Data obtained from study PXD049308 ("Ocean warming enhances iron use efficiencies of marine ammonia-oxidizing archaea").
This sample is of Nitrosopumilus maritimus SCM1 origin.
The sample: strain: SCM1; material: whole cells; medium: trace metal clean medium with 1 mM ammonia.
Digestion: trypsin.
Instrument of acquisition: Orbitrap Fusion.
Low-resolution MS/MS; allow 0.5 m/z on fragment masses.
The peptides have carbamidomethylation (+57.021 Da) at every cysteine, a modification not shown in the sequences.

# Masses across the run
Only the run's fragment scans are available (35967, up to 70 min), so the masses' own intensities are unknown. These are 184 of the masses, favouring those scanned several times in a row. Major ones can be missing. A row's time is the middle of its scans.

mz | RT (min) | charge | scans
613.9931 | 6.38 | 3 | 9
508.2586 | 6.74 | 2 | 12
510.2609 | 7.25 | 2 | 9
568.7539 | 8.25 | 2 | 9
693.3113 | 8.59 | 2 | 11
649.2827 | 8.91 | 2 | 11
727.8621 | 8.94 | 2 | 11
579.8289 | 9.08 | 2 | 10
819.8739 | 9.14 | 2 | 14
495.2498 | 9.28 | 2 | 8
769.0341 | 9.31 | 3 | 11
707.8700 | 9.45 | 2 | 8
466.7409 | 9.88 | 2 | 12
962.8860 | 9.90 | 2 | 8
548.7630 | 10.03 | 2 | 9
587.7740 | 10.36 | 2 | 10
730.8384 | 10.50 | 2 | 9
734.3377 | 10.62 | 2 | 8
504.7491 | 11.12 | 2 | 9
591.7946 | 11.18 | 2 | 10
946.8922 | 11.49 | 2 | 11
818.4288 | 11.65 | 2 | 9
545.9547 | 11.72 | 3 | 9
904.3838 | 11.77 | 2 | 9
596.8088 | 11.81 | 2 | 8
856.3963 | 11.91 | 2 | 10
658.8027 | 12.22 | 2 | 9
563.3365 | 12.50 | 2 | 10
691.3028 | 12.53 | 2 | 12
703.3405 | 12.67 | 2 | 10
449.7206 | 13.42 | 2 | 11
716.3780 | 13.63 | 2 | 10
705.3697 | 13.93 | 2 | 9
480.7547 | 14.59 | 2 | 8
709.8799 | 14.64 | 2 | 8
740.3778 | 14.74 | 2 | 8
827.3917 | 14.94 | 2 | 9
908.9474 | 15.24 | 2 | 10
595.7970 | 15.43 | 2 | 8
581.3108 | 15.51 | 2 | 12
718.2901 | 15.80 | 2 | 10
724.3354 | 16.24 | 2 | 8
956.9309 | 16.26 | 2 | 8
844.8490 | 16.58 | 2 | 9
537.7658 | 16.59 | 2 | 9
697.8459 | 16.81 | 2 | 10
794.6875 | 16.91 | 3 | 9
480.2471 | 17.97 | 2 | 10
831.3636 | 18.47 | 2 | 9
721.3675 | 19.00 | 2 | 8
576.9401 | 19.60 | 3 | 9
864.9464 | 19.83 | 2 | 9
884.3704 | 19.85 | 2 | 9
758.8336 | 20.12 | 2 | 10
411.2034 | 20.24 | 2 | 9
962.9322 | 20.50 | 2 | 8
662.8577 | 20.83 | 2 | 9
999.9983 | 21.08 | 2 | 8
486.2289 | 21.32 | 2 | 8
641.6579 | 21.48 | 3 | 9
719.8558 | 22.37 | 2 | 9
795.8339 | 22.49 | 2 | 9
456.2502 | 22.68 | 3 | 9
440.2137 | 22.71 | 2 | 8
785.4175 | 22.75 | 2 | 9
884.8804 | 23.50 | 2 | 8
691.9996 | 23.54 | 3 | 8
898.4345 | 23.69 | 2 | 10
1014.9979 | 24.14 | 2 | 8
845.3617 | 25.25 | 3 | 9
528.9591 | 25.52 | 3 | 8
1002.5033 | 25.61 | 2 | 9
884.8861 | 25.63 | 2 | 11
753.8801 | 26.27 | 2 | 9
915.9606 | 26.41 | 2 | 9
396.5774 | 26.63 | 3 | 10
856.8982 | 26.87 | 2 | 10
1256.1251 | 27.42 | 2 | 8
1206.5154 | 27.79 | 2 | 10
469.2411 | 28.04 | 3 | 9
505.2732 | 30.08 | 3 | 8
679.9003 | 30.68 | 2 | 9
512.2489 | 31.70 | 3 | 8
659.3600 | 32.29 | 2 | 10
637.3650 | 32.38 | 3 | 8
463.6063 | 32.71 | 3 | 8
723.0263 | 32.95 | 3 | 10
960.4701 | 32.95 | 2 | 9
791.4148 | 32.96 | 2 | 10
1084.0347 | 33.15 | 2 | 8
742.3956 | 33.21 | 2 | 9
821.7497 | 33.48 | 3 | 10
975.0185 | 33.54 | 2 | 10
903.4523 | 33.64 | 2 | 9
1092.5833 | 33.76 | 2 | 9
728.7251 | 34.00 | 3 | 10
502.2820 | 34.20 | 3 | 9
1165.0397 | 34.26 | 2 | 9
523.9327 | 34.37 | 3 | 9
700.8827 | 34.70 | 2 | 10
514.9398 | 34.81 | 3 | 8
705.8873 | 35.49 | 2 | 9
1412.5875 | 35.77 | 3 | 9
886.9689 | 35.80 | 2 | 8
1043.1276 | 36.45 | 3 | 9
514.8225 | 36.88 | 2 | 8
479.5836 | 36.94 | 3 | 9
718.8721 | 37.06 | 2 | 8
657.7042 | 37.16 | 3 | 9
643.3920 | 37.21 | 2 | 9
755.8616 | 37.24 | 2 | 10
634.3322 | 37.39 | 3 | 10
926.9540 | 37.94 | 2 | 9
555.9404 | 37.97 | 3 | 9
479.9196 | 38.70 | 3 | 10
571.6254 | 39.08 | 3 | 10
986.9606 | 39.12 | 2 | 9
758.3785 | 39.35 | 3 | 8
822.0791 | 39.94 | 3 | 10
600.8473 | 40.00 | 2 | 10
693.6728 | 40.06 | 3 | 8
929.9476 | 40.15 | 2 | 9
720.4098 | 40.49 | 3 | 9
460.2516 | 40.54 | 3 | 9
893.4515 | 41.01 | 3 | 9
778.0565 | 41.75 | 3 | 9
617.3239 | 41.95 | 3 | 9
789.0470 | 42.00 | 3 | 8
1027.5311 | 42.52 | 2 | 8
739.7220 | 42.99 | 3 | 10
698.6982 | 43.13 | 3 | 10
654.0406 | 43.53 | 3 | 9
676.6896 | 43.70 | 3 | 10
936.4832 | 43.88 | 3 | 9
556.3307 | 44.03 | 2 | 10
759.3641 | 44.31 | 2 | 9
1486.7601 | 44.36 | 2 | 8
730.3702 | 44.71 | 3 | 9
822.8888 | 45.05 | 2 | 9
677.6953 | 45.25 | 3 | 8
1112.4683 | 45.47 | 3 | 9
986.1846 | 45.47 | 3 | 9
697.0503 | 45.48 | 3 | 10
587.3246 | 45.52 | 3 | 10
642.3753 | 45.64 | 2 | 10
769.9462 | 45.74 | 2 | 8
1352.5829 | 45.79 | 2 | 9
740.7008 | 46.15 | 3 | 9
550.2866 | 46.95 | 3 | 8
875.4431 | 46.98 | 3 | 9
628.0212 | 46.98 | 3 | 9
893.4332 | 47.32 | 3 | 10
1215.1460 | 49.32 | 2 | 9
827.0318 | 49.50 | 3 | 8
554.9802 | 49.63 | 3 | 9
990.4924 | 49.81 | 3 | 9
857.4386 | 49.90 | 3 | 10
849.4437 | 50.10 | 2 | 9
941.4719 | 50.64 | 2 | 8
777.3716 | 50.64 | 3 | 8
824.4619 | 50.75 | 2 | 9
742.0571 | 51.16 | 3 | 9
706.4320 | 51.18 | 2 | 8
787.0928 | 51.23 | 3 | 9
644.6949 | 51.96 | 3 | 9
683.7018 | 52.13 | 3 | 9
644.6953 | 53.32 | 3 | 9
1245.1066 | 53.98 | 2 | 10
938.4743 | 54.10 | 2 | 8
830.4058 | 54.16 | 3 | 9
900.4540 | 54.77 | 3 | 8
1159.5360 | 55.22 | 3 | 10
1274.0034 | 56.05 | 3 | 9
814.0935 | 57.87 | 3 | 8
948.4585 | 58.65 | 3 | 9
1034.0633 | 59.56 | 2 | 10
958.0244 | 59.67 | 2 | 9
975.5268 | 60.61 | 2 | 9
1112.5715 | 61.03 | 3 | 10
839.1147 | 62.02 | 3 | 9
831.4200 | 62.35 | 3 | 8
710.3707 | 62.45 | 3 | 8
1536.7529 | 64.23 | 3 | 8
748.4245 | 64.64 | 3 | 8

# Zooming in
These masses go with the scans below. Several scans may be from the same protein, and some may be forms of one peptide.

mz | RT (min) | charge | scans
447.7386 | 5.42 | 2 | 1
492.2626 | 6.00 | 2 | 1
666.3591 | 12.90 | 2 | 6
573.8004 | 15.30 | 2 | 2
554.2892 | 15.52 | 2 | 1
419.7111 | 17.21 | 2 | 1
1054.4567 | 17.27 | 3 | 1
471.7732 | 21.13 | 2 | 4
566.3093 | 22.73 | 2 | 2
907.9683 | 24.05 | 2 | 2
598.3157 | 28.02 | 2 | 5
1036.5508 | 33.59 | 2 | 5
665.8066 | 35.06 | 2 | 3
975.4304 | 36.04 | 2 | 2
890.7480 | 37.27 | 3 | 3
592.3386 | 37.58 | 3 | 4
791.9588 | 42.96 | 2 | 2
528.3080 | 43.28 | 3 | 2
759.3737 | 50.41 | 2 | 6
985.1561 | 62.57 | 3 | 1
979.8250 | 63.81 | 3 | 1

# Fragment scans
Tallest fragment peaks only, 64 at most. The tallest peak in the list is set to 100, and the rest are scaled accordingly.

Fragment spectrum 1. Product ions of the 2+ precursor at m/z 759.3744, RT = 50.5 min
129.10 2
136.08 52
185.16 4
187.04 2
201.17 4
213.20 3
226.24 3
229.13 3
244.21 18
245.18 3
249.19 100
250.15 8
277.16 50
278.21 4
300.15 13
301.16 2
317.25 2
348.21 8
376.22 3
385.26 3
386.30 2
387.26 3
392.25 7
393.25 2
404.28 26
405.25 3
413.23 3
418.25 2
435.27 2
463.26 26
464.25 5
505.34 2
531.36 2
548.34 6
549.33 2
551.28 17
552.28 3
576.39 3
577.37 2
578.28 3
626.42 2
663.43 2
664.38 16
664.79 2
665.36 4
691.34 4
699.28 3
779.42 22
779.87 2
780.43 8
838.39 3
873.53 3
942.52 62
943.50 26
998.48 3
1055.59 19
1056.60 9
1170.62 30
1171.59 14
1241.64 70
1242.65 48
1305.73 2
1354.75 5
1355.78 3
Ions assigned: a2 at 249.19; y10 at 1241.64; y7 at 942.52; b2 at 277.16; y10 isotope at 1242.65; y9 at 1170.62; y3 at 404.28; b4 at 463.26; y7 isotope at 943.50; y6 at 779.42; y8 at 1055.59; y2 at 244.21; y4 at 551.28; y5 at 664.38; y9 isotope at 1171.59; y8 isotope at 1056.60; b3 at 348.21; a5 at 548.34; b4 isotope at 464.25; y11 at 1354.75; y4 isotope at 552.28; y11 isotope at 1355.78; y3 isotope at 405.25; b5 at 576.39; y3-NH3 at 387.26; y2-H2O at 226.24; a4 at 435.27; y1-H2O at 129.10
Proposed peptides: {"YLADIYDLFCPK": "firm"}
Source protein: Pyridoxal-5'-phosphate-dependent protein beta subunit (Nmar_1517, A9A4V9)

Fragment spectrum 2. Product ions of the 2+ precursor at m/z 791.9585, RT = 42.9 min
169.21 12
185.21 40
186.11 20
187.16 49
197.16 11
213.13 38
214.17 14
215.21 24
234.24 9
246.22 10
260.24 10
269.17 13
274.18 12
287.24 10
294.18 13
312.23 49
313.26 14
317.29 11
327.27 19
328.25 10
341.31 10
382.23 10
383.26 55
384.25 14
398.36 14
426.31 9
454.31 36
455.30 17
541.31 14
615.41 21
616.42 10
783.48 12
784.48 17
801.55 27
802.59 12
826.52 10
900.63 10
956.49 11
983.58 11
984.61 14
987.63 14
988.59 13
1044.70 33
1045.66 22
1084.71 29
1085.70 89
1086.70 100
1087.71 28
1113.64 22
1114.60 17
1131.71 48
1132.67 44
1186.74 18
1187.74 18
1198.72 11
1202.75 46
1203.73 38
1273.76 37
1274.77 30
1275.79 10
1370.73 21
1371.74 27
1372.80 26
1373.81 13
Ions assigned: a2 at 185.21; b2 at 213.13; y10 at 1084.71; y13 at 1370.73; b3 at 327.27; y9 at 987.63; b4 at 398.36; y2 at 260.24
Proposed peptides: {"IVNATPLVDLTADLK": "good"}
Source protein: Pyridoxal-5'-phosphate-dependent protein beta subunit (Nmar_1517, A9A4V9)

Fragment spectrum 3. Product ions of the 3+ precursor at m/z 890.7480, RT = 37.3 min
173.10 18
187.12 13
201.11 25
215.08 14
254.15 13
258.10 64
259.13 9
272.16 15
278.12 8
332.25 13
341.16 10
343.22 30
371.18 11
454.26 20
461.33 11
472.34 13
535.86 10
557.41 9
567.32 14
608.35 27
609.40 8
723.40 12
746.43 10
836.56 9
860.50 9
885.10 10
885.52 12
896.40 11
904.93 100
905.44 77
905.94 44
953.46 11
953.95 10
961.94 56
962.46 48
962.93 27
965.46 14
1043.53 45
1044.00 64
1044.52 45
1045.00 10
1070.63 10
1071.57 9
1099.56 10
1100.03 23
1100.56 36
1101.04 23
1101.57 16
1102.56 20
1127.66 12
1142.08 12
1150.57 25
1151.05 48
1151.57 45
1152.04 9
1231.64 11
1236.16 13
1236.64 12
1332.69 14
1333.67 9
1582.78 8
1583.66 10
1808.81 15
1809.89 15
Ions assigned: y15++ at 904.93; b3 at 258.10; y16++ at 961.94; y17++ at 1043.53; a4 at 343.22; y5 at 608.35; y19++ at 1150.57; b2 at 201.11; y18++ at 1100.03; b5-H2O at 454.26; y9 at 1102.56; a2 at 173.10; y15 isotope at 1809.89; y15 at 1808.81; b6-H2O at 567.32; y11 at 1332.69; y8 at 965.46; b5 at 472.34; y3 at 332.25; y6 at 723.40; y10 at 1231.64; y4 at 461.33; b4 at 371.18; p-H2O+++ at 885.10; b10-H2O at 1070.63; a6 at 557.41; y7 at 836.56; y11 isotope at 1333.67; y5 isotope at 609.40; y13 at 1582.78
Proposed peptides: {"AEGLTLYNPESYTEHEIDFENAK": "firm"}
Source protein: Pyridoxal-5'-phosphate-dependent protein beta subunit (Nmar_1517, A9A4V9)

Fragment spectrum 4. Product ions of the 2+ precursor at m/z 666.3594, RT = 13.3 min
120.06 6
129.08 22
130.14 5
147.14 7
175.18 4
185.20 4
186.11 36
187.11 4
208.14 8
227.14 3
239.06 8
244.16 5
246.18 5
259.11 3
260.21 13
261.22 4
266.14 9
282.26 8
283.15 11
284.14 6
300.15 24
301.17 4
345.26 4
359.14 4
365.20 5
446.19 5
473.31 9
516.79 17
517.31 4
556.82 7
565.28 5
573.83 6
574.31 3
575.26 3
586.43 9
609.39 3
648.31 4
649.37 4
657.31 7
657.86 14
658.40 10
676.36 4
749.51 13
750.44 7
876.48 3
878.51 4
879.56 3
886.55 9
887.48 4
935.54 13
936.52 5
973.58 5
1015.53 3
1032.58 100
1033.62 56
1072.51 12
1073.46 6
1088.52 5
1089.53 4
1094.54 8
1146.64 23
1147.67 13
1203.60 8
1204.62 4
Ions assigned: y9 at 1032.58; y9 isotope at 1033.62; b2 at 186.11; b3 at 300.15; y10 at 1146.64; y9++ at 516.79; y10 isotope at 1147.67; y6 at 749.51; y8 at 935.54; b3-NH3 at 283.15; y5 at 586.43; y4 at 473.31; b3-H2O at 282.26; y6 isotope at 750.44; y10++ at 573.83; y2 at 246.18; y8 isotope at 936.52; b6-H2O at 565.28; y7 at 878.51; y1 at 175.18; y3 at 345.26; y9-NH3 at 1015.53
Proposed peptides: {"GKNPGEYIQVAR": "firm"}
Source protein: Pyridoxal-5'-phosphate-dependent protein beta subunit (Nmar_1517, A9A4V9)

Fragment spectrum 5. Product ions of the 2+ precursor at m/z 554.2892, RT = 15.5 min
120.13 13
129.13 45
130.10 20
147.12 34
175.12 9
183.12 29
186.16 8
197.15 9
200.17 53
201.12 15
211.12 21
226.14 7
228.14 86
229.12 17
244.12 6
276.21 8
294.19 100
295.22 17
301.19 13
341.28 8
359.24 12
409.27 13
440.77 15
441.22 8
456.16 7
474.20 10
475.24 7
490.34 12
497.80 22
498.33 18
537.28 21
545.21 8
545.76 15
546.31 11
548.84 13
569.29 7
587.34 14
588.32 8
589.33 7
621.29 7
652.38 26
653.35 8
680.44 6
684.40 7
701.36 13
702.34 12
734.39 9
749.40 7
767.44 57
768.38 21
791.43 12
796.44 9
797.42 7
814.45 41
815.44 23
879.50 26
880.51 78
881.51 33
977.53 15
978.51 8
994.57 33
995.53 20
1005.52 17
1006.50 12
Ions assigned: y2 at 294.19; b2 at 228.14; y7 at 880.51; y6 at 767.44; a2 at 200.17; y1-H2O at 129.13; b7 at 814.45; y1 at 147.12; y8 at 994.57; y7 isotope at 881.51; y5 at 652.38; b7 isotope at 815.44; y8++ at 497.80; b2-NH3 at 211.12; y6 isotope at 768.38; y4 at 537.28; y8 isotope at 995.53; y7++ at 440.77; y8-NH3 at 977.53; y3 at 409.27; immonium F at 120.13; b7-H2O at 796.44; b3 at 341.28; y2-H2O at 276.21; y5 isotope at 653.35; y8-NH3 isotope at 978.51; y6-H2O at 749.40; b4 at 456.16
Proposed peptides: {"LNLDDKDFK": "firm"}
Source protein: Pyridoxal-5'-phosphate-dependent protein beta subunit (Nmar_1517, A9A4V9)

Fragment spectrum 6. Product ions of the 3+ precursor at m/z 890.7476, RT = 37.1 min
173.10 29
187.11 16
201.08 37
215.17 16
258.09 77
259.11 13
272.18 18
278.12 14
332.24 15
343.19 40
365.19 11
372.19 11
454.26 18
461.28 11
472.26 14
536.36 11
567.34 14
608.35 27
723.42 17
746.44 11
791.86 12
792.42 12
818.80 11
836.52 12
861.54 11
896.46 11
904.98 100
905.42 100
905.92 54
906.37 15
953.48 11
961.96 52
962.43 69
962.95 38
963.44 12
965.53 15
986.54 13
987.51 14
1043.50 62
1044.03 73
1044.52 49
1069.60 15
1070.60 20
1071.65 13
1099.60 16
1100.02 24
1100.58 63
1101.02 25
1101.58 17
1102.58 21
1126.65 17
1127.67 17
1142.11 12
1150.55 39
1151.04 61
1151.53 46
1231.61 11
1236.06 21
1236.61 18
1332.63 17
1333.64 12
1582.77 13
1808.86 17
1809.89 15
The same precursor as scan 3 and at about the same time. The peaks in common include scan 3's y11, y13, y15, y15++, y16++, y17++, y18++ and y19++.
Ions assigned: y15++ at 904.98; b3 at 258.09; y17++ at 1043.50; y16++ at 961.96; a4 at 343.19; y19++ at 1150.55; b2 at 201.08; a2 at 173.10; y5 at 608.35; y18++ at 1100.02; y9 at 1102.58; y21++ at 1236.06; b10-H2O at 1070.60; b5-H2O at 454.26; y15 at 1808.86; y11 at 1332.63; y6 at 723.42; y15 isotope at 1809.89; y3 at 332.24; y8 at 965.53; b5 at 472.26; b6-H2O at 567.34; y13 at 1582.77; b10-H2O isotope at 1071.65; y13++ at 791.86; y7 at 836.52; y11 isotope at 1333.64; y10 at 1231.61; y4 at 461.28
Proposed peptides: {"AEGLTLYNPESYTEHEIDFENAK": "firm"}
Source protein: Pyridoxal-5'-phosphate-dependent protein beta subunit (Nmar_1517, A9A4V9)

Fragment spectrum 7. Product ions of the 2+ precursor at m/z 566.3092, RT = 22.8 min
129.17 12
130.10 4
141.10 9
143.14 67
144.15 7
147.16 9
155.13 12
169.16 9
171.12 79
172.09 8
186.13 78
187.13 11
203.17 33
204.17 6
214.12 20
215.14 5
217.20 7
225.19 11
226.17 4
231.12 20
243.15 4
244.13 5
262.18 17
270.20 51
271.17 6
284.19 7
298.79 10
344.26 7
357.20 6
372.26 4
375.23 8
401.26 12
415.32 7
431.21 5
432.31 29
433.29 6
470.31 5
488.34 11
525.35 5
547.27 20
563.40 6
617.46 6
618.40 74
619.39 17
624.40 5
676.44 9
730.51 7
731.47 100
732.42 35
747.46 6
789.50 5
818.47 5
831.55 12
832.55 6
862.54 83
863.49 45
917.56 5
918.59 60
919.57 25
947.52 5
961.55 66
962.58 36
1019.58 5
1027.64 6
Ions assigned: y7 at 731.47; y8 at 862.54; b2 at 171.12; y6 at 618.40; a2 at 143.14; y9 at 961.55; b3 at 270.20; y8 isotope at 863.49; y9 isotope at 962.58; y7 isotope at 732.42; y4 at 432.31; y5 at 547.27; y2 at 262.18; y6 isotope at 619.39; b4 at 401.26; y1-H2O at 129.17; y1 at 147.16; y3 at 375.23; y4-NH3 at 415.32; y4 isotope at 433.29; y2-H2O at 244.13
Proposed peptides: {"AVVMIADGIDK": "firm"}
Source protein: Pyridoxal-5'-phosphate-dependent protein beta subunit (Nmar_1517, A9A4V9)

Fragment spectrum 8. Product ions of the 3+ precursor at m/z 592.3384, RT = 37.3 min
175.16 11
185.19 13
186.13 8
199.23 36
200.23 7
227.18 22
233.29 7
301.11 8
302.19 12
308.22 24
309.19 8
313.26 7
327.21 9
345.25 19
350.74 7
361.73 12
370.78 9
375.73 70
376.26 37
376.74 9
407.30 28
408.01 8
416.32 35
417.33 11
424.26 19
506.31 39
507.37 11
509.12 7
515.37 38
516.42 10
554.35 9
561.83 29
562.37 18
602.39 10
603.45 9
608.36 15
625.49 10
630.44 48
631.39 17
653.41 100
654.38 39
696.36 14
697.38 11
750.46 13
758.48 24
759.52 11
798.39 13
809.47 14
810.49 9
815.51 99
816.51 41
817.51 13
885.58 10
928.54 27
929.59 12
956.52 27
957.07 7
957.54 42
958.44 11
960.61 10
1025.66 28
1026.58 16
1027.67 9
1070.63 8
Ions assigned: b6 at 653.41; y8 at 815.51; b7++ at 375.73; y6 at 630.44; y8 isotope at 816.51; b6 isotope at 654.38; b5 at 506.31; y5 at 515.37; y4 at 416.32; y11++ at 561.83; y10 at 1025.66; b4 at 407.30; y9 at 928.54; y7 at 758.48; b3 at 308.22; b8++ at 424.26; y3 at 345.25; y6 isotope at 631.39; y10 isotope at 1026.58; b7 at 750.46; y9 isotope at 929.59; y4 isotope at 417.33; b5 isotope at 507.37; y7 isotope at 759.52; y1 at 175.16; y5 isotope at 516.42; b9 at 960.61; b6++ or y3-H2O at 327.21
Proposed peptides: {"AVHVVFPPLGQDVAGIR": "firm"}
Source protein: Pyridoxal-5'-phosphate-dependent protein beta subunit (Nmar_1517, A9A4V9)

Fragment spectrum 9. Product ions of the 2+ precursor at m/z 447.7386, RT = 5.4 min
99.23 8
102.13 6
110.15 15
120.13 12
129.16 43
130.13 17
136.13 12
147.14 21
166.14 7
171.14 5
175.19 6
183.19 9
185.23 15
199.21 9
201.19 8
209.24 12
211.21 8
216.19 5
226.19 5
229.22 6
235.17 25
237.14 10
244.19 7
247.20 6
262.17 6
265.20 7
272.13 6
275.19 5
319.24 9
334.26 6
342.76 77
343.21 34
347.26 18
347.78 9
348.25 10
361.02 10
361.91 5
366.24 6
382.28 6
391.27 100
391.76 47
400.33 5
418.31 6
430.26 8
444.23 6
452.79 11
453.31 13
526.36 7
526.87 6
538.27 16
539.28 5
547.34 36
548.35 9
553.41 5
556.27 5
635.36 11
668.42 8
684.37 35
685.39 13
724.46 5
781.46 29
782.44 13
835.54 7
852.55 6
Ions assigned: y7++ at 391.27; y6++ at 342.76; y1-H2O at 129.16; y5 at 547.34; y6 at 684.37; y7 at 781.46; y1 at 147.14; immonium H at 110.15; y7 isotope at 782.44; y6 isotope at 685.39; a2 at 183.19; y3 at 319.24; y5 isotope at 548.35; b2 at 211.21; y2-H2O at 244.19; y2 at 262.17
Proposed peptides: {"IPHVEGDK": "firm"}
Source protein: Pyridoxal-5'-phosphate-dependent protein beta subunit (Nmar_1517, A9A4V9)

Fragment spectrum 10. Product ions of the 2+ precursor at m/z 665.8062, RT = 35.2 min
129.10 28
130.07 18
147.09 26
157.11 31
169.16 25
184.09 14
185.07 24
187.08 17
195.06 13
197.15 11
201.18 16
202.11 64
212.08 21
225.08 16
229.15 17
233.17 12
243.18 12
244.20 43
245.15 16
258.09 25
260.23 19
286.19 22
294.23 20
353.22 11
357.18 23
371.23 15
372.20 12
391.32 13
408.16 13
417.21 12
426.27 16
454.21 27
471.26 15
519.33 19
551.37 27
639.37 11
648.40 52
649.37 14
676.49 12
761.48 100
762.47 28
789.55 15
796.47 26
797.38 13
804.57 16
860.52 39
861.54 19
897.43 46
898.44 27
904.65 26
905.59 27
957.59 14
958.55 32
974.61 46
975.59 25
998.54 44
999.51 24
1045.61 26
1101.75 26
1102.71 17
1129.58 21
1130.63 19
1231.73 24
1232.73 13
Ions assigned: b2 at 202.11; y7 at 897.43; y8 at 998.54; y1-H2O at 129.10; y7 isotope at 898.44; y1 at 147.09; y6 at 796.47; b2-NH3 at 185.07; y8 isotope at 999.51; y9 at 1129.58; y2 at 294.23; y4-NH3 at 519.33; b2-H2O at 184.09; y6 isotope at 797.38; b4-NH3 at 417.21
Proposed peptides: {"SNMTTMEEIFK": "firm"}
Source protein: Phosphoenolpyruvate phosphomutase (Nmar_0160, A9A1T5)

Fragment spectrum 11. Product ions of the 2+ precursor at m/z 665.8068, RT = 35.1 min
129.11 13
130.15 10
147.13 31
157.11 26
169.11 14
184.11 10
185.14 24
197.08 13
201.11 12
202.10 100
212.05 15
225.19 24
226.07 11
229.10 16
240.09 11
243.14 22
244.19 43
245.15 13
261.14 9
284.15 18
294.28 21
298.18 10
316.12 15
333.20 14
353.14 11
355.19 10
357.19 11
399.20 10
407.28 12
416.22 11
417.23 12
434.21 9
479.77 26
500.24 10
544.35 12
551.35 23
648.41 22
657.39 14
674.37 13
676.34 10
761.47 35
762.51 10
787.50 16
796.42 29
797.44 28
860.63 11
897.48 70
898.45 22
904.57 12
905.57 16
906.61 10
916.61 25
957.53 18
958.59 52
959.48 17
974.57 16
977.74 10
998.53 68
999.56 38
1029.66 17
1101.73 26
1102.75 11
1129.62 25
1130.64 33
The same precursor as scan 10 and at about the same time. The peaks in common include scan 10's b2, y1, y2, y6, y7, y8 and y9.
Ions assigned: b2 at 202.10; y7 at 897.48; y8 at 998.53; y8 isotope at 999.56; y1 at 147.13; y6 at 796.42; y9 at 1129.62; b2-NH3 at 185.14; y7 isotope at 898.45; y2 at 294.28; b3-NH3 at 316.12; b3 at 333.20; y1-H2O at 129.11; b4-NH3 at 417.23; y3 at 407.28; b4-H2O at 416.22; b2-H2O at 184.11; b4 at 434.21
Proposed peptides: {"SNMTTMEEIFK": "firm"}
Source protein: Phosphoenolpyruvate phosphomutase (Nmar_0160, A9A1T5)

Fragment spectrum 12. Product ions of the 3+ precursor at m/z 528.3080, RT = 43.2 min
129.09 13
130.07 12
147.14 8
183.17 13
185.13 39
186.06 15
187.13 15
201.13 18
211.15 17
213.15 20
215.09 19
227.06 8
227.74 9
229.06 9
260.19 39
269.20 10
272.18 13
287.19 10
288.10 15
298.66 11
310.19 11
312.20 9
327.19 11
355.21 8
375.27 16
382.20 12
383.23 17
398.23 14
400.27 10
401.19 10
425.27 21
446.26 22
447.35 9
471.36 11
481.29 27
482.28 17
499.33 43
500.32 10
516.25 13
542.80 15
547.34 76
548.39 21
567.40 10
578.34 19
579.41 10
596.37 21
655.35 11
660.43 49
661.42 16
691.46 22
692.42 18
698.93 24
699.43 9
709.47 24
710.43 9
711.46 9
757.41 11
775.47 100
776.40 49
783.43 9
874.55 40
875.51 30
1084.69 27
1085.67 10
Same neutral mass as scan 2, in a different charge state and at about the same time. Recurring here: scan 2's b2, b3, b4, y2 and y10.
Ions assigned: y7 at 775.47; y5 at 547.34; y7 isotope at 776.40; y6 at 660.43; b5 at 499.33; y8 at 874.55; y2 at 260.19; a2 at 185.13; y10 at 1084.69; b5-H2O at 481.29; b7 at 709.47; b7-H2O at 691.46; y4 at 446.26; y5 isotope at 548.39; b6 at 596.37; b2 at 213.15; b6-H2O at 578.34; y3 at 375.27; y6 isotope at 661.42; y10++ at 542.80; b4 at 398.23; y1-H2O at 129.09; b3 at 327.19; a5 at 471.36; b3-NH3 at 310.19; y10 isotope at 1085.67; b5 isotope at 500.32; b6-H2O isotope at 579.41; b7 isotope at 710.43; b7++ at 355.21; y1 at 147.14
Proposed peptides: {"IVNATPLVDLTADLK": "firm"}
Source protein: Pyridoxal-5'-phosphate-dependent protein beta subunit (Nmar_1517, A9A4V9)

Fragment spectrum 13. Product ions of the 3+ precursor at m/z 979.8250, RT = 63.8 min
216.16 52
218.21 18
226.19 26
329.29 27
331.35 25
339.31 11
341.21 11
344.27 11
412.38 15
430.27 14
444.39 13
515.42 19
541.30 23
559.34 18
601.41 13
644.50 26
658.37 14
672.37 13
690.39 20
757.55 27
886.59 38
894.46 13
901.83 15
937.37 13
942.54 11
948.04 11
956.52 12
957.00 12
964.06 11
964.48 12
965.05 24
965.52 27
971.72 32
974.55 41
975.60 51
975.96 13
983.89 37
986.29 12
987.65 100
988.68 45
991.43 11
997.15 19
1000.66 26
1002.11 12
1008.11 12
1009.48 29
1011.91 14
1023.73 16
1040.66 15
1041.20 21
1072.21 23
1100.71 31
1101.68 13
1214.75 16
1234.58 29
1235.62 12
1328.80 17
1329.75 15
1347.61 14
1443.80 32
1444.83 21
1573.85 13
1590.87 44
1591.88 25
Ions assigned: y9 at 987.65; b2 at 216.16; y9 isotope at 988.68; y14 at 1590.87; y8 at 886.59; y13 at 1443.80; y10 at 1100.71; b9 at 1009.48; b11 at 1234.58; y17++ at 965.52; b3 at 329.29; y7 at 757.55; y6 at 644.50; y14 isotope at 1591.88; y3 at 331.35; b5-H2O at 541.30; y13 isotope at 1444.83; b6 at 690.39; y5 at 515.42; y2 at 218.21; b5 at 559.34; y12 at 1328.80; y11 at 1214.75; y12 isotope at 1329.75; b12 at 1347.61; b4 at 430.27; b8 at 894.46; b17++ at 975.96; y4 at 444.39; y14-NH3 at 1573.85; b6-H2O at 672.37; y10 isotope at 1101.68; b11 isotope at 1235.62; b9-H2O at 991.43
Proposed peptides: {"SQLTEMGFDPQIFDNNLTEIEALLAK": "firm"}
Source protein: Pyridoxal-5'-phosphate-dependent protein beta subunit (Nmar_1517, A9A4V9)

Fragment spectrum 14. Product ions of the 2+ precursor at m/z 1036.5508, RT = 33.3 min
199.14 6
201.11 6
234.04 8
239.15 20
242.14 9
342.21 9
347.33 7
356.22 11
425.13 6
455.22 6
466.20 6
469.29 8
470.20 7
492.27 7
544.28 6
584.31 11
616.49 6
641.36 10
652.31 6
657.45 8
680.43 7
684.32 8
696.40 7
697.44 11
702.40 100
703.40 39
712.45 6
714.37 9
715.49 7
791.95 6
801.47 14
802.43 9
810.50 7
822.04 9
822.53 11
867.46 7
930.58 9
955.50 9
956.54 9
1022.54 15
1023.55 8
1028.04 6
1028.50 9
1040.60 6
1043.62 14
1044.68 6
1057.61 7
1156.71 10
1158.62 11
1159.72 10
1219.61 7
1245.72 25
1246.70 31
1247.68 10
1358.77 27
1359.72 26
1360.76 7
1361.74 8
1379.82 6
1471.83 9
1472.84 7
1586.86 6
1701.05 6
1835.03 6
Ions assigned: y6 at 702.40; y6 isotope at 703.40; y12 at 1358.77; y12 isotope at 1359.72; y11 at 1245.72; y7 at 801.47; y10 at 1158.62; b4-NH3 at 356.22; b6-NH3 at 584.31; b7-NH3 at 697.44; y10 isotope at 1159.72; b7 at 714.37; b3-H2O at 242.14; y13 at 1471.83; y7 isotope at 802.43; b5-H2O at 469.29; y6-H2O at 684.32; y2 at 234.04; y9 at 1057.61; b8-NH3 at 810.50; y3 at 347.33; b7-H2O at 696.40; y13 isotope at 1472.84; y9-NH3 at 1040.60
Proposed peptides: {"ASTINNLLSTQQVPEELSK": "firm"}
Source protein: Pyridoxal-5'-phosphate-dependent protein beta subunit (Nmar_1517, A9A4V9)

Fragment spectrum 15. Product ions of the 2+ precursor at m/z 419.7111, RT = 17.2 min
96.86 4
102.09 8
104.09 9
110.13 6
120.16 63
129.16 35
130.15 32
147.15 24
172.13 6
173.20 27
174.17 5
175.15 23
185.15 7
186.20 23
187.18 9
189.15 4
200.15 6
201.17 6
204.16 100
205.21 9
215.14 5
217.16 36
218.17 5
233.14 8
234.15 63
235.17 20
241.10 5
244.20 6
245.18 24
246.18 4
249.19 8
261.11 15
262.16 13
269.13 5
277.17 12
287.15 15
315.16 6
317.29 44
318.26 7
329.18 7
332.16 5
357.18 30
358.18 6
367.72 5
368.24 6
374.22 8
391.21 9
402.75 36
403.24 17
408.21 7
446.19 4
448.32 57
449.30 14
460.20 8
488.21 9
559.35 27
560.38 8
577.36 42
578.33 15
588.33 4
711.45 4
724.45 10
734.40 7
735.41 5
Ions assigned: y2 at 204.16; a2 at 234.15; immonium F at 120.16; y4 at 448.32; y3 at 317.29; y5 at 577.36; y1-H2O at 129.16; y5-H2O at 559.35; b2-NH3 at 245.18; y1 at 147.15; y2-H2O at 186.20; y5 isotope at 578.33; y4 isotope at 449.30; b2 at 262.16; y6 at 724.45; immonium M at 104.09; b3 at 391.21; b3-NH3 at 374.22; b2-H2O at 244.20
Proposed peptides: {"NFEMIGK": "firm"}
Source protein: Pyridoxal-5'-phosphate-dependent protein beta subunit (Nmar_1517, A9A4V9)

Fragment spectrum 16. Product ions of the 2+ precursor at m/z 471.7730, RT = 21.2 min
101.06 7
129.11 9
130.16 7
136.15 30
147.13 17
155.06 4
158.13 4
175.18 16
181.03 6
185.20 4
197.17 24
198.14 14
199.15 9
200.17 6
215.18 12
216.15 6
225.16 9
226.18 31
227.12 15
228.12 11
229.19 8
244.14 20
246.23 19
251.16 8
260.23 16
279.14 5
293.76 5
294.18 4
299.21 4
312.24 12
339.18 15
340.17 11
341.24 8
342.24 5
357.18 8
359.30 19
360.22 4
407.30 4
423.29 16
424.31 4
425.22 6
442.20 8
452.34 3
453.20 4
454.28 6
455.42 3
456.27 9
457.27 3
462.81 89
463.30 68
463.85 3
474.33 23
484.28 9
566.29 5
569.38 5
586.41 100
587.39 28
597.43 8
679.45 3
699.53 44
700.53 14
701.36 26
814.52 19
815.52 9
Ions assigned: y5 at 586.41; p-H2O++ at 462.81; y6 at 699.53; b2-H2O at 226.18; y5 isotope at 587.39; b2 at 244.14; y3 at 359.30; y7 at 814.52; y2 at 246.23; y1 at 175.18; b3-H2O at 339.18; y6 isotope at 700.53; y4-NH3 at 456.27; y7 isotope at 815.52; b3 at 357.18; a1 at 101.06; y5-NH3 at 569.38; y5++ at 293.76; b5-H2O at 566.29; y3 isotope at 360.22; b4-NH3 at 453.20; y1-NH3 at 158.13; b6-H2O at 679.45; b4-H2O at 452.34; y4-NH3 isotope at 457.27
Proposed peptides: {"QDIINLAR": "firm"}
Source protein: Pyridoxal-5'-phosphate-dependent protein beta subunit (Nmar_1517, A9A4V9)

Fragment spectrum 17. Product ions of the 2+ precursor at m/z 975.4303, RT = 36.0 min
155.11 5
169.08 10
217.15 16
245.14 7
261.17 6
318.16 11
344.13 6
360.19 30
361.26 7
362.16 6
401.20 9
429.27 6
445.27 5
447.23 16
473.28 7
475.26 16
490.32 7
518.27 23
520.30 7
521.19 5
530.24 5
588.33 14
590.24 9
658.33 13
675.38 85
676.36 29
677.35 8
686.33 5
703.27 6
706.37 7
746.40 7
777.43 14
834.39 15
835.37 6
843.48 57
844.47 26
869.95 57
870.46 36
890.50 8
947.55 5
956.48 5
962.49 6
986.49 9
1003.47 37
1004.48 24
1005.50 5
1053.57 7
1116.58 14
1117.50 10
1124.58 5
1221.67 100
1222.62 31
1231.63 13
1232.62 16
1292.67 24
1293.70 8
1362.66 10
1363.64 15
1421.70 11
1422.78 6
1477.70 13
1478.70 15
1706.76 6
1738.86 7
Ions assigned: y6 at 675.38; y8 at 843.48; y9 at 1003.47; b3 at 360.19; y6 isotope at 676.36; y8 isotope at 844.47; y9 isotope at 1004.48; a2 at 217.15; b7 at 834.39; b5 at 588.33; y10 at 1116.58; y11 at 1231.63; y6-NH3 at 658.33; y13 at 1477.70; y12 at 1362.66; y10 isotope at 1117.50; y9-NH3 at 986.49; b4 at 473.28; b2 at 245.14; y7 at 746.40; b3 isotope at 361.26; b7 isotope at 835.37; y2 at 261.17; a4 at 445.27; b8 at 947.55
Proposed peptides: {"IMDLDMDICPAPGMENK": "firm"}
Source protein: Pyridoxal-5'-phosphate-dependent protein beta subunit (Nmar_1517, A9A4V9)

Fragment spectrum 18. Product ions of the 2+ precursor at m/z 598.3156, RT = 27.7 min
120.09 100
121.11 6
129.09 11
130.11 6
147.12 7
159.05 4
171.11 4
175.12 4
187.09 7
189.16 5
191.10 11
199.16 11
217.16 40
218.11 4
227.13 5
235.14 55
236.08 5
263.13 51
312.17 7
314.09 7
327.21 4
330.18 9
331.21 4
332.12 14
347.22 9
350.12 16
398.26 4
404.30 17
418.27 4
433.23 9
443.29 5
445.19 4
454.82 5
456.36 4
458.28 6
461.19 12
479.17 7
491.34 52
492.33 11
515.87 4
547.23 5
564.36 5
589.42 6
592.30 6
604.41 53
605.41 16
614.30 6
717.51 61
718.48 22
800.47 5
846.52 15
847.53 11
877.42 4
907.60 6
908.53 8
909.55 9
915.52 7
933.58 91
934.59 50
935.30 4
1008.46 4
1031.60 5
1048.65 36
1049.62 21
Ions assigned: y9 at 933.58; y7 at 717.51; a2 at 235.14; y6 at 604.41; y5 at 491.34; b2 at 263.13; y9 isotope at 934.59; y10 at 1048.65; y7 isotope at 718.48; y4 at 404.30; b3 at 350.12; y6 isotope at 605.41; y8 at 846.52; b3-H2O at 332.12; b4-H2O at 461.19; y5 isotope at 492.33; y8 isotope at 847.53; y1-H2O at 129.09; y3 at 347.22; y3-NH3 at 330.18; a9 at 908.53; y1 at 147.12; y9-H2O at 915.52; b4 at 479.17; p-H2O++ at 589.42; b5 at 592.30; a5 at 564.36
Proposed peptides: {"FDSELLSGSIK": "firm"}
Source protein: Pyridoxal-5'-phosphate-dependent protein beta subunit (Nmar_1517, A9A4V9)

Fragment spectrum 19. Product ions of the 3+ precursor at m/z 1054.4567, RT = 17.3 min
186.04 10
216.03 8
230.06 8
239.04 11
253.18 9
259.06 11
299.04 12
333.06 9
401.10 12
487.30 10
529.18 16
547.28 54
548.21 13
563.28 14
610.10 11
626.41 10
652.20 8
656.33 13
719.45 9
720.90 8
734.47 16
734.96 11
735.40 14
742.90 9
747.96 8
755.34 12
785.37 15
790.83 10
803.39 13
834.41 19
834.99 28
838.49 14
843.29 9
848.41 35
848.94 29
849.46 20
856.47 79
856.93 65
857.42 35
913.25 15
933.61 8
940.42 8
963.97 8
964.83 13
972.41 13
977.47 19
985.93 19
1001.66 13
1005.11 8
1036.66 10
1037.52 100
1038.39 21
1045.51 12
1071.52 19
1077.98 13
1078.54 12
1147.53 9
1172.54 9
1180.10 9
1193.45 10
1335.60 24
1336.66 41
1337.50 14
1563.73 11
Ions assigned: nothing assigned
Proposed peptides: unknown

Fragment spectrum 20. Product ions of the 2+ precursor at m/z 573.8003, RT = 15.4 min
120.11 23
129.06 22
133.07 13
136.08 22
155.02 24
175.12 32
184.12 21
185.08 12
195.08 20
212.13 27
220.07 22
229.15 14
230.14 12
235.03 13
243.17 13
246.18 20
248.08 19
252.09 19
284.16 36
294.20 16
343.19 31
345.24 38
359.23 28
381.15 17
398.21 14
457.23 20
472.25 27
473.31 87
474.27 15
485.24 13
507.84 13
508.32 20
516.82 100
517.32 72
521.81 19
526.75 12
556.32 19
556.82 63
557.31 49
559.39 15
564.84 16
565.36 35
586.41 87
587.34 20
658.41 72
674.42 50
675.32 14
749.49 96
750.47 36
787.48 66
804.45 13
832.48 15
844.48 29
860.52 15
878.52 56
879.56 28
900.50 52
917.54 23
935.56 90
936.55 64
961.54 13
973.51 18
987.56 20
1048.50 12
Against scan 4, this peptide measures about 185.12 Da lighter. Recurring here: scan 4's y2, y3, y4, y5, y6, y7, y8 and y9++.
Ions assigned: y9++ at 516.82; y6 at 749.49; y8 at 935.56; y5 at 586.41; y4 at 473.31; y8 isotope at 936.55; y7 at 878.52; b6 at 674.42; y3 at 345.24; y6 isotope at 750.47; y1 at 175.12; y7 isotope at 879.56; b2 at 212.13; y8-H2O at 917.54; immonium Y at 136.08; a2 at 184.12; b2-NH3 at 195.08; y2 at 246.18; y5 isotope at 587.34; b3-NH3 at 252.09; b4-NH3 at 381.15; p-H2O++ at 564.84; y7-H2O at 860.52; y4 isotope at 474.27; y2-NH3 at 229.15; b4 at 398.21; b6 isotope at 675.32
Proposed peptides: {"NPGEYIQVAR": "firm"}
Source protein: Pyridoxal-5'-phosphate-dependent protein beta subunit (Nmar_1517, A9A4V9)

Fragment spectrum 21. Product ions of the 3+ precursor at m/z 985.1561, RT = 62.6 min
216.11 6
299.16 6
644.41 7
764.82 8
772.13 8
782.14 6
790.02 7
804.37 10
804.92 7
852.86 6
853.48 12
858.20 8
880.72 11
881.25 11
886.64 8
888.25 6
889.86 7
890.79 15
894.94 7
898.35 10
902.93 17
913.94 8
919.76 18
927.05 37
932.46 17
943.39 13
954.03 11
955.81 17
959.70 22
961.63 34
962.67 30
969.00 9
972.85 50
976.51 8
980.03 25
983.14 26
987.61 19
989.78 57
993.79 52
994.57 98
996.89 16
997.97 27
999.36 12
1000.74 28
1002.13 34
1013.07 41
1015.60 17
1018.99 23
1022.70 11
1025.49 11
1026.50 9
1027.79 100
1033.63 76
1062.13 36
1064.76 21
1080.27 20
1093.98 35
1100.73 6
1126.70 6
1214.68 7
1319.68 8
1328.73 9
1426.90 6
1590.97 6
Compared with scan 13, this peptide measures about 15.99 Da heavier. Shared peaks include that scan's b2, y6, y8, y9, y10, y11, y12 and y14. Moved by the same mass: scan 13's b9 to 1025.49.
Ions assigned: y9 at 987.61; y18++ at 1022.70; b9 at 1025.49; b14-H2O++ at 804.37; y12 at 1328.73; b9 isotope at 1026.50; y8 at 886.64; y6 at 644.41; y11 at 1214.68; b2 at 216.11; y10 at 1100.73; y14 at 1590.97; y15++ at 852.86
Proposed peptides: {"SQLTEM[+15.9949]GFDPQIFDNNLTEIEALLAK": "good"}
Source protein: Pyridoxal-5'-phosphate-dependent protein beta subunit (Nmar_1517, A9A4V9)

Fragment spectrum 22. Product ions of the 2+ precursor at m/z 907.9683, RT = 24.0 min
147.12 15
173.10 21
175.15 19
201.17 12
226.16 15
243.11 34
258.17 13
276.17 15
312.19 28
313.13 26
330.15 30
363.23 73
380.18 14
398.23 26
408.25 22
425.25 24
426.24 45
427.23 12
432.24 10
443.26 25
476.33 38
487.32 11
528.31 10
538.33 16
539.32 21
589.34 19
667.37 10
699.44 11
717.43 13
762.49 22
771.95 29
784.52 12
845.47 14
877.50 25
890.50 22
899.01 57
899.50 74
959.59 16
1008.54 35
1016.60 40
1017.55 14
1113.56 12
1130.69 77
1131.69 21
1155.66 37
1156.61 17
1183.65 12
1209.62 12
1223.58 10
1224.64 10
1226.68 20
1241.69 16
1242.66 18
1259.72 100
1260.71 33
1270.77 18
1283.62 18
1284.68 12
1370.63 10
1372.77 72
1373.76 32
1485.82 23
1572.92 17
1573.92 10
Ions assigned: y11 at 1259.72; y10 at 1130.69; y3 at 363.23; y12 at 1372.77; p-H2O++ at 899.01; b4-NH3 at 426.24; y9 at 1016.60; y4 at 476.33; b2 at 243.11; y11 isotope at 1260.71; y12 isotope at 1373.76; b3 at 330.15; b3-H2O at 312.19; b4 at 443.26; b4-H2O at 425.25; y13 at 1485.82; y10 isotope at 1131.69; b5-NH3 at 539.32; b11 at 1226.68; y5 at 589.34; y11-NH3 at 1242.66; y14 at 1572.92; y11-H2O at 1241.69; b5-H2O at 538.33; y8 at 959.59; b2-NH3 at 226.16; y2 at 276.17; y1 at 147.12; y9 isotope at 1017.55; y7 at 845.47; y6 at 717.43; y2-H2O at 258.17; y10-NH3 at 1113.56; b4-NH3 isotope at 427.23; b11-NH3 at 1209.62; y6-H2O at 699.44; a5 at 528.31; y14 isotope at 1573.92; b6-H2O at 667.37
Proposed peptides: {"QNSLLENGNQQLLSEK": "firm"}
Source protein: Phosphoenolpyruvate phosphomutase (Nmar_0160, A9A1T5)

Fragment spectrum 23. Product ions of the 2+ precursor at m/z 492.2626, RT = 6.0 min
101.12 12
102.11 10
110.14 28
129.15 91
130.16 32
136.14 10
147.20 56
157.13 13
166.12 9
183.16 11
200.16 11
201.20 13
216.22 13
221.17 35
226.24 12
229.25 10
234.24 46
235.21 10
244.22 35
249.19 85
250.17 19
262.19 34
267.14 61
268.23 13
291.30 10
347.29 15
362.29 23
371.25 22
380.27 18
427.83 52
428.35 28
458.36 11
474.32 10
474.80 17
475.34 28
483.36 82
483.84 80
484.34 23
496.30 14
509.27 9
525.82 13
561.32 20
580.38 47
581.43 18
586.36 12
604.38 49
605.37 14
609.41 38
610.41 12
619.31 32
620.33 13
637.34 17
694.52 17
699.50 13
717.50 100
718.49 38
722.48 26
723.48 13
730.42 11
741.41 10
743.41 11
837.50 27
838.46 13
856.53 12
Ions assigned: y6 at 717.50; y1-H2O at 129.15; b2-H2O at 249.19; p-H2O++ at 483.36; b2 at 267.14; y1 at 147.20; y7++ at 427.83; y5 at 604.38; y2 at 234.24; y6 isotope at 718.49; b5-H2O at 619.31; y4 at 475.34; immonium H at 110.14; b7 at 837.50; a6 at 722.48; b3-H2O at 362.29; b3 at 380.27; b5 at 637.34; y3 at 347.29; y5 isotope at 605.37; b7 isotope at 838.46; y6-H2O at 699.50; y2-H2O at 216.22; y5-H2O at 586.36; y4-NH3 at 458.36; b4 at 509.27
Proposed peptides: {"EHLEQLSK": "firm"}
Source protein: Phosphoenolpyruvate phosphomutase (Nmar_0160, A9A1T5)

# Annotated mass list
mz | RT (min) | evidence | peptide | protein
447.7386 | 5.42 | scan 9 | IPHVEGDK | Pyridoxal-5'-phosphate-dependent protein beta subunit (A9A4V9)
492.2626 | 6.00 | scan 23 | EHLEQLSK | Phosphoenolpyruvate phosphomutase (A9A1T5)
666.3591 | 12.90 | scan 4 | GKNPGEYIQVAR | Pyridoxal-5'-phosphate-dependent protein beta subunit (A9A4V9)
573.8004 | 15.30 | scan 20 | NPGEYIQVAR | Pyridoxal-5'-phosphate-dependent protein beta subunit (A9A4V9)
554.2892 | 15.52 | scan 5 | LNLDDKDFK | Pyridoxal-5'-phosphate-dependent protein beta subunit (A9A4V9)
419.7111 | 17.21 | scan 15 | NFEMIGK | Pyridoxal-5'-phosphate-dependent protein beta subunit (A9A4V9)
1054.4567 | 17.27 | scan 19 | unlabelled | -
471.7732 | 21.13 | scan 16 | QDIINLAR | Pyridoxal-5'-phosphate-dependent protein beta subunit (A9A4V9)
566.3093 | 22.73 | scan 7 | AVVMIADGIDK | Pyridoxal-5'-phosphate-dependent protein beta subunit (A9A4V9)
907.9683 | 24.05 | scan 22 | QNSLLENGNQQLLSEK | Phosphoenolpyruvate phosphomutase (A9A1T5)
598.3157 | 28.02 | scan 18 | FDSELLSGSIK | Pyridoxal-5'-phosphate-dependent protein beta subunit (A9A4V9)
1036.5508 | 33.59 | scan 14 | ASTINNLLSTQQVPEELSK | Pyridoxal-5'-phosphate-dependent protein beta subunit (A9A4V9)
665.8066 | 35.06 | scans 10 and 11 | SNMTTMEEIFK | Phosphoenolpyruvate phosphomutase (A9A1T5)
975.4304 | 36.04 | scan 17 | IMDLDMDICPAPGMENK | Pyridoxal-5'-phosphate-dependent protein beta subunit (A9A4V9)
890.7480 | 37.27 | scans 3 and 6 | AEGLTLYNPESYTEHEIDFENAK | Pyridoxal-5'-phosphate-dependent protein beta subunit (A9A4V9)
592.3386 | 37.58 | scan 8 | AVHVVFPPLGQDVAGIR | Pyridoxal-5'-phosphate-dependent protein beta subunit (A9A4V9)
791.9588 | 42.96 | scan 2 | IVNATPLVDLTADLK | Pyridoxal-5'-phosphate-dependent protein beta subunit (A9A4V9)
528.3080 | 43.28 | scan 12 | IVNATPLVDLTADLK | Pyridoxal-5'-phosphate-dependent protein beta subunit (A9A4V9)
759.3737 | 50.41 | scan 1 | YLADIYDLFCPK | Pyridoxal-5'-phosphate-dependent protein beta subunit (A9A4V9)
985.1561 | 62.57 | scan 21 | SQLTEM[+15.9949]GFDPQIFDNNLTEIEALLAK | Pyridoxal-5'-phosphate-dependent protein beta subunit (A9A4V9)
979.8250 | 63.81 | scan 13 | SQLTEMGFDPQIFDNNLTEIEALLAK | Pyridoxal-5'-phosphate-dependent protein beta subunit (A9A4V9)

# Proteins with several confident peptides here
- Scans 1, 2, 3, 4, 5, 6, 7, 8, 9, 12, 13, 14, 15, 16, 17, 18, 20 and 21: 15 peptides of Pyridoxal-5'-phosphate-dependent protein beta subunit (Nmar_1517, A9A4V9). These scans cover residues 23-45, 54-62, 67-77, 145-161, 176-221, 281-297, 302-324, 360-370, 374-380, 436-454 and 502-513 of its 514 residues.
- Scans 10, 11, 22 and 23: 3 peptides of Phosphoenolpyruvate phosphomutase (Nmar_0160, A9A1T5). These scans cover residues 118-133, 248-255 and 264-274 of its 299 residues.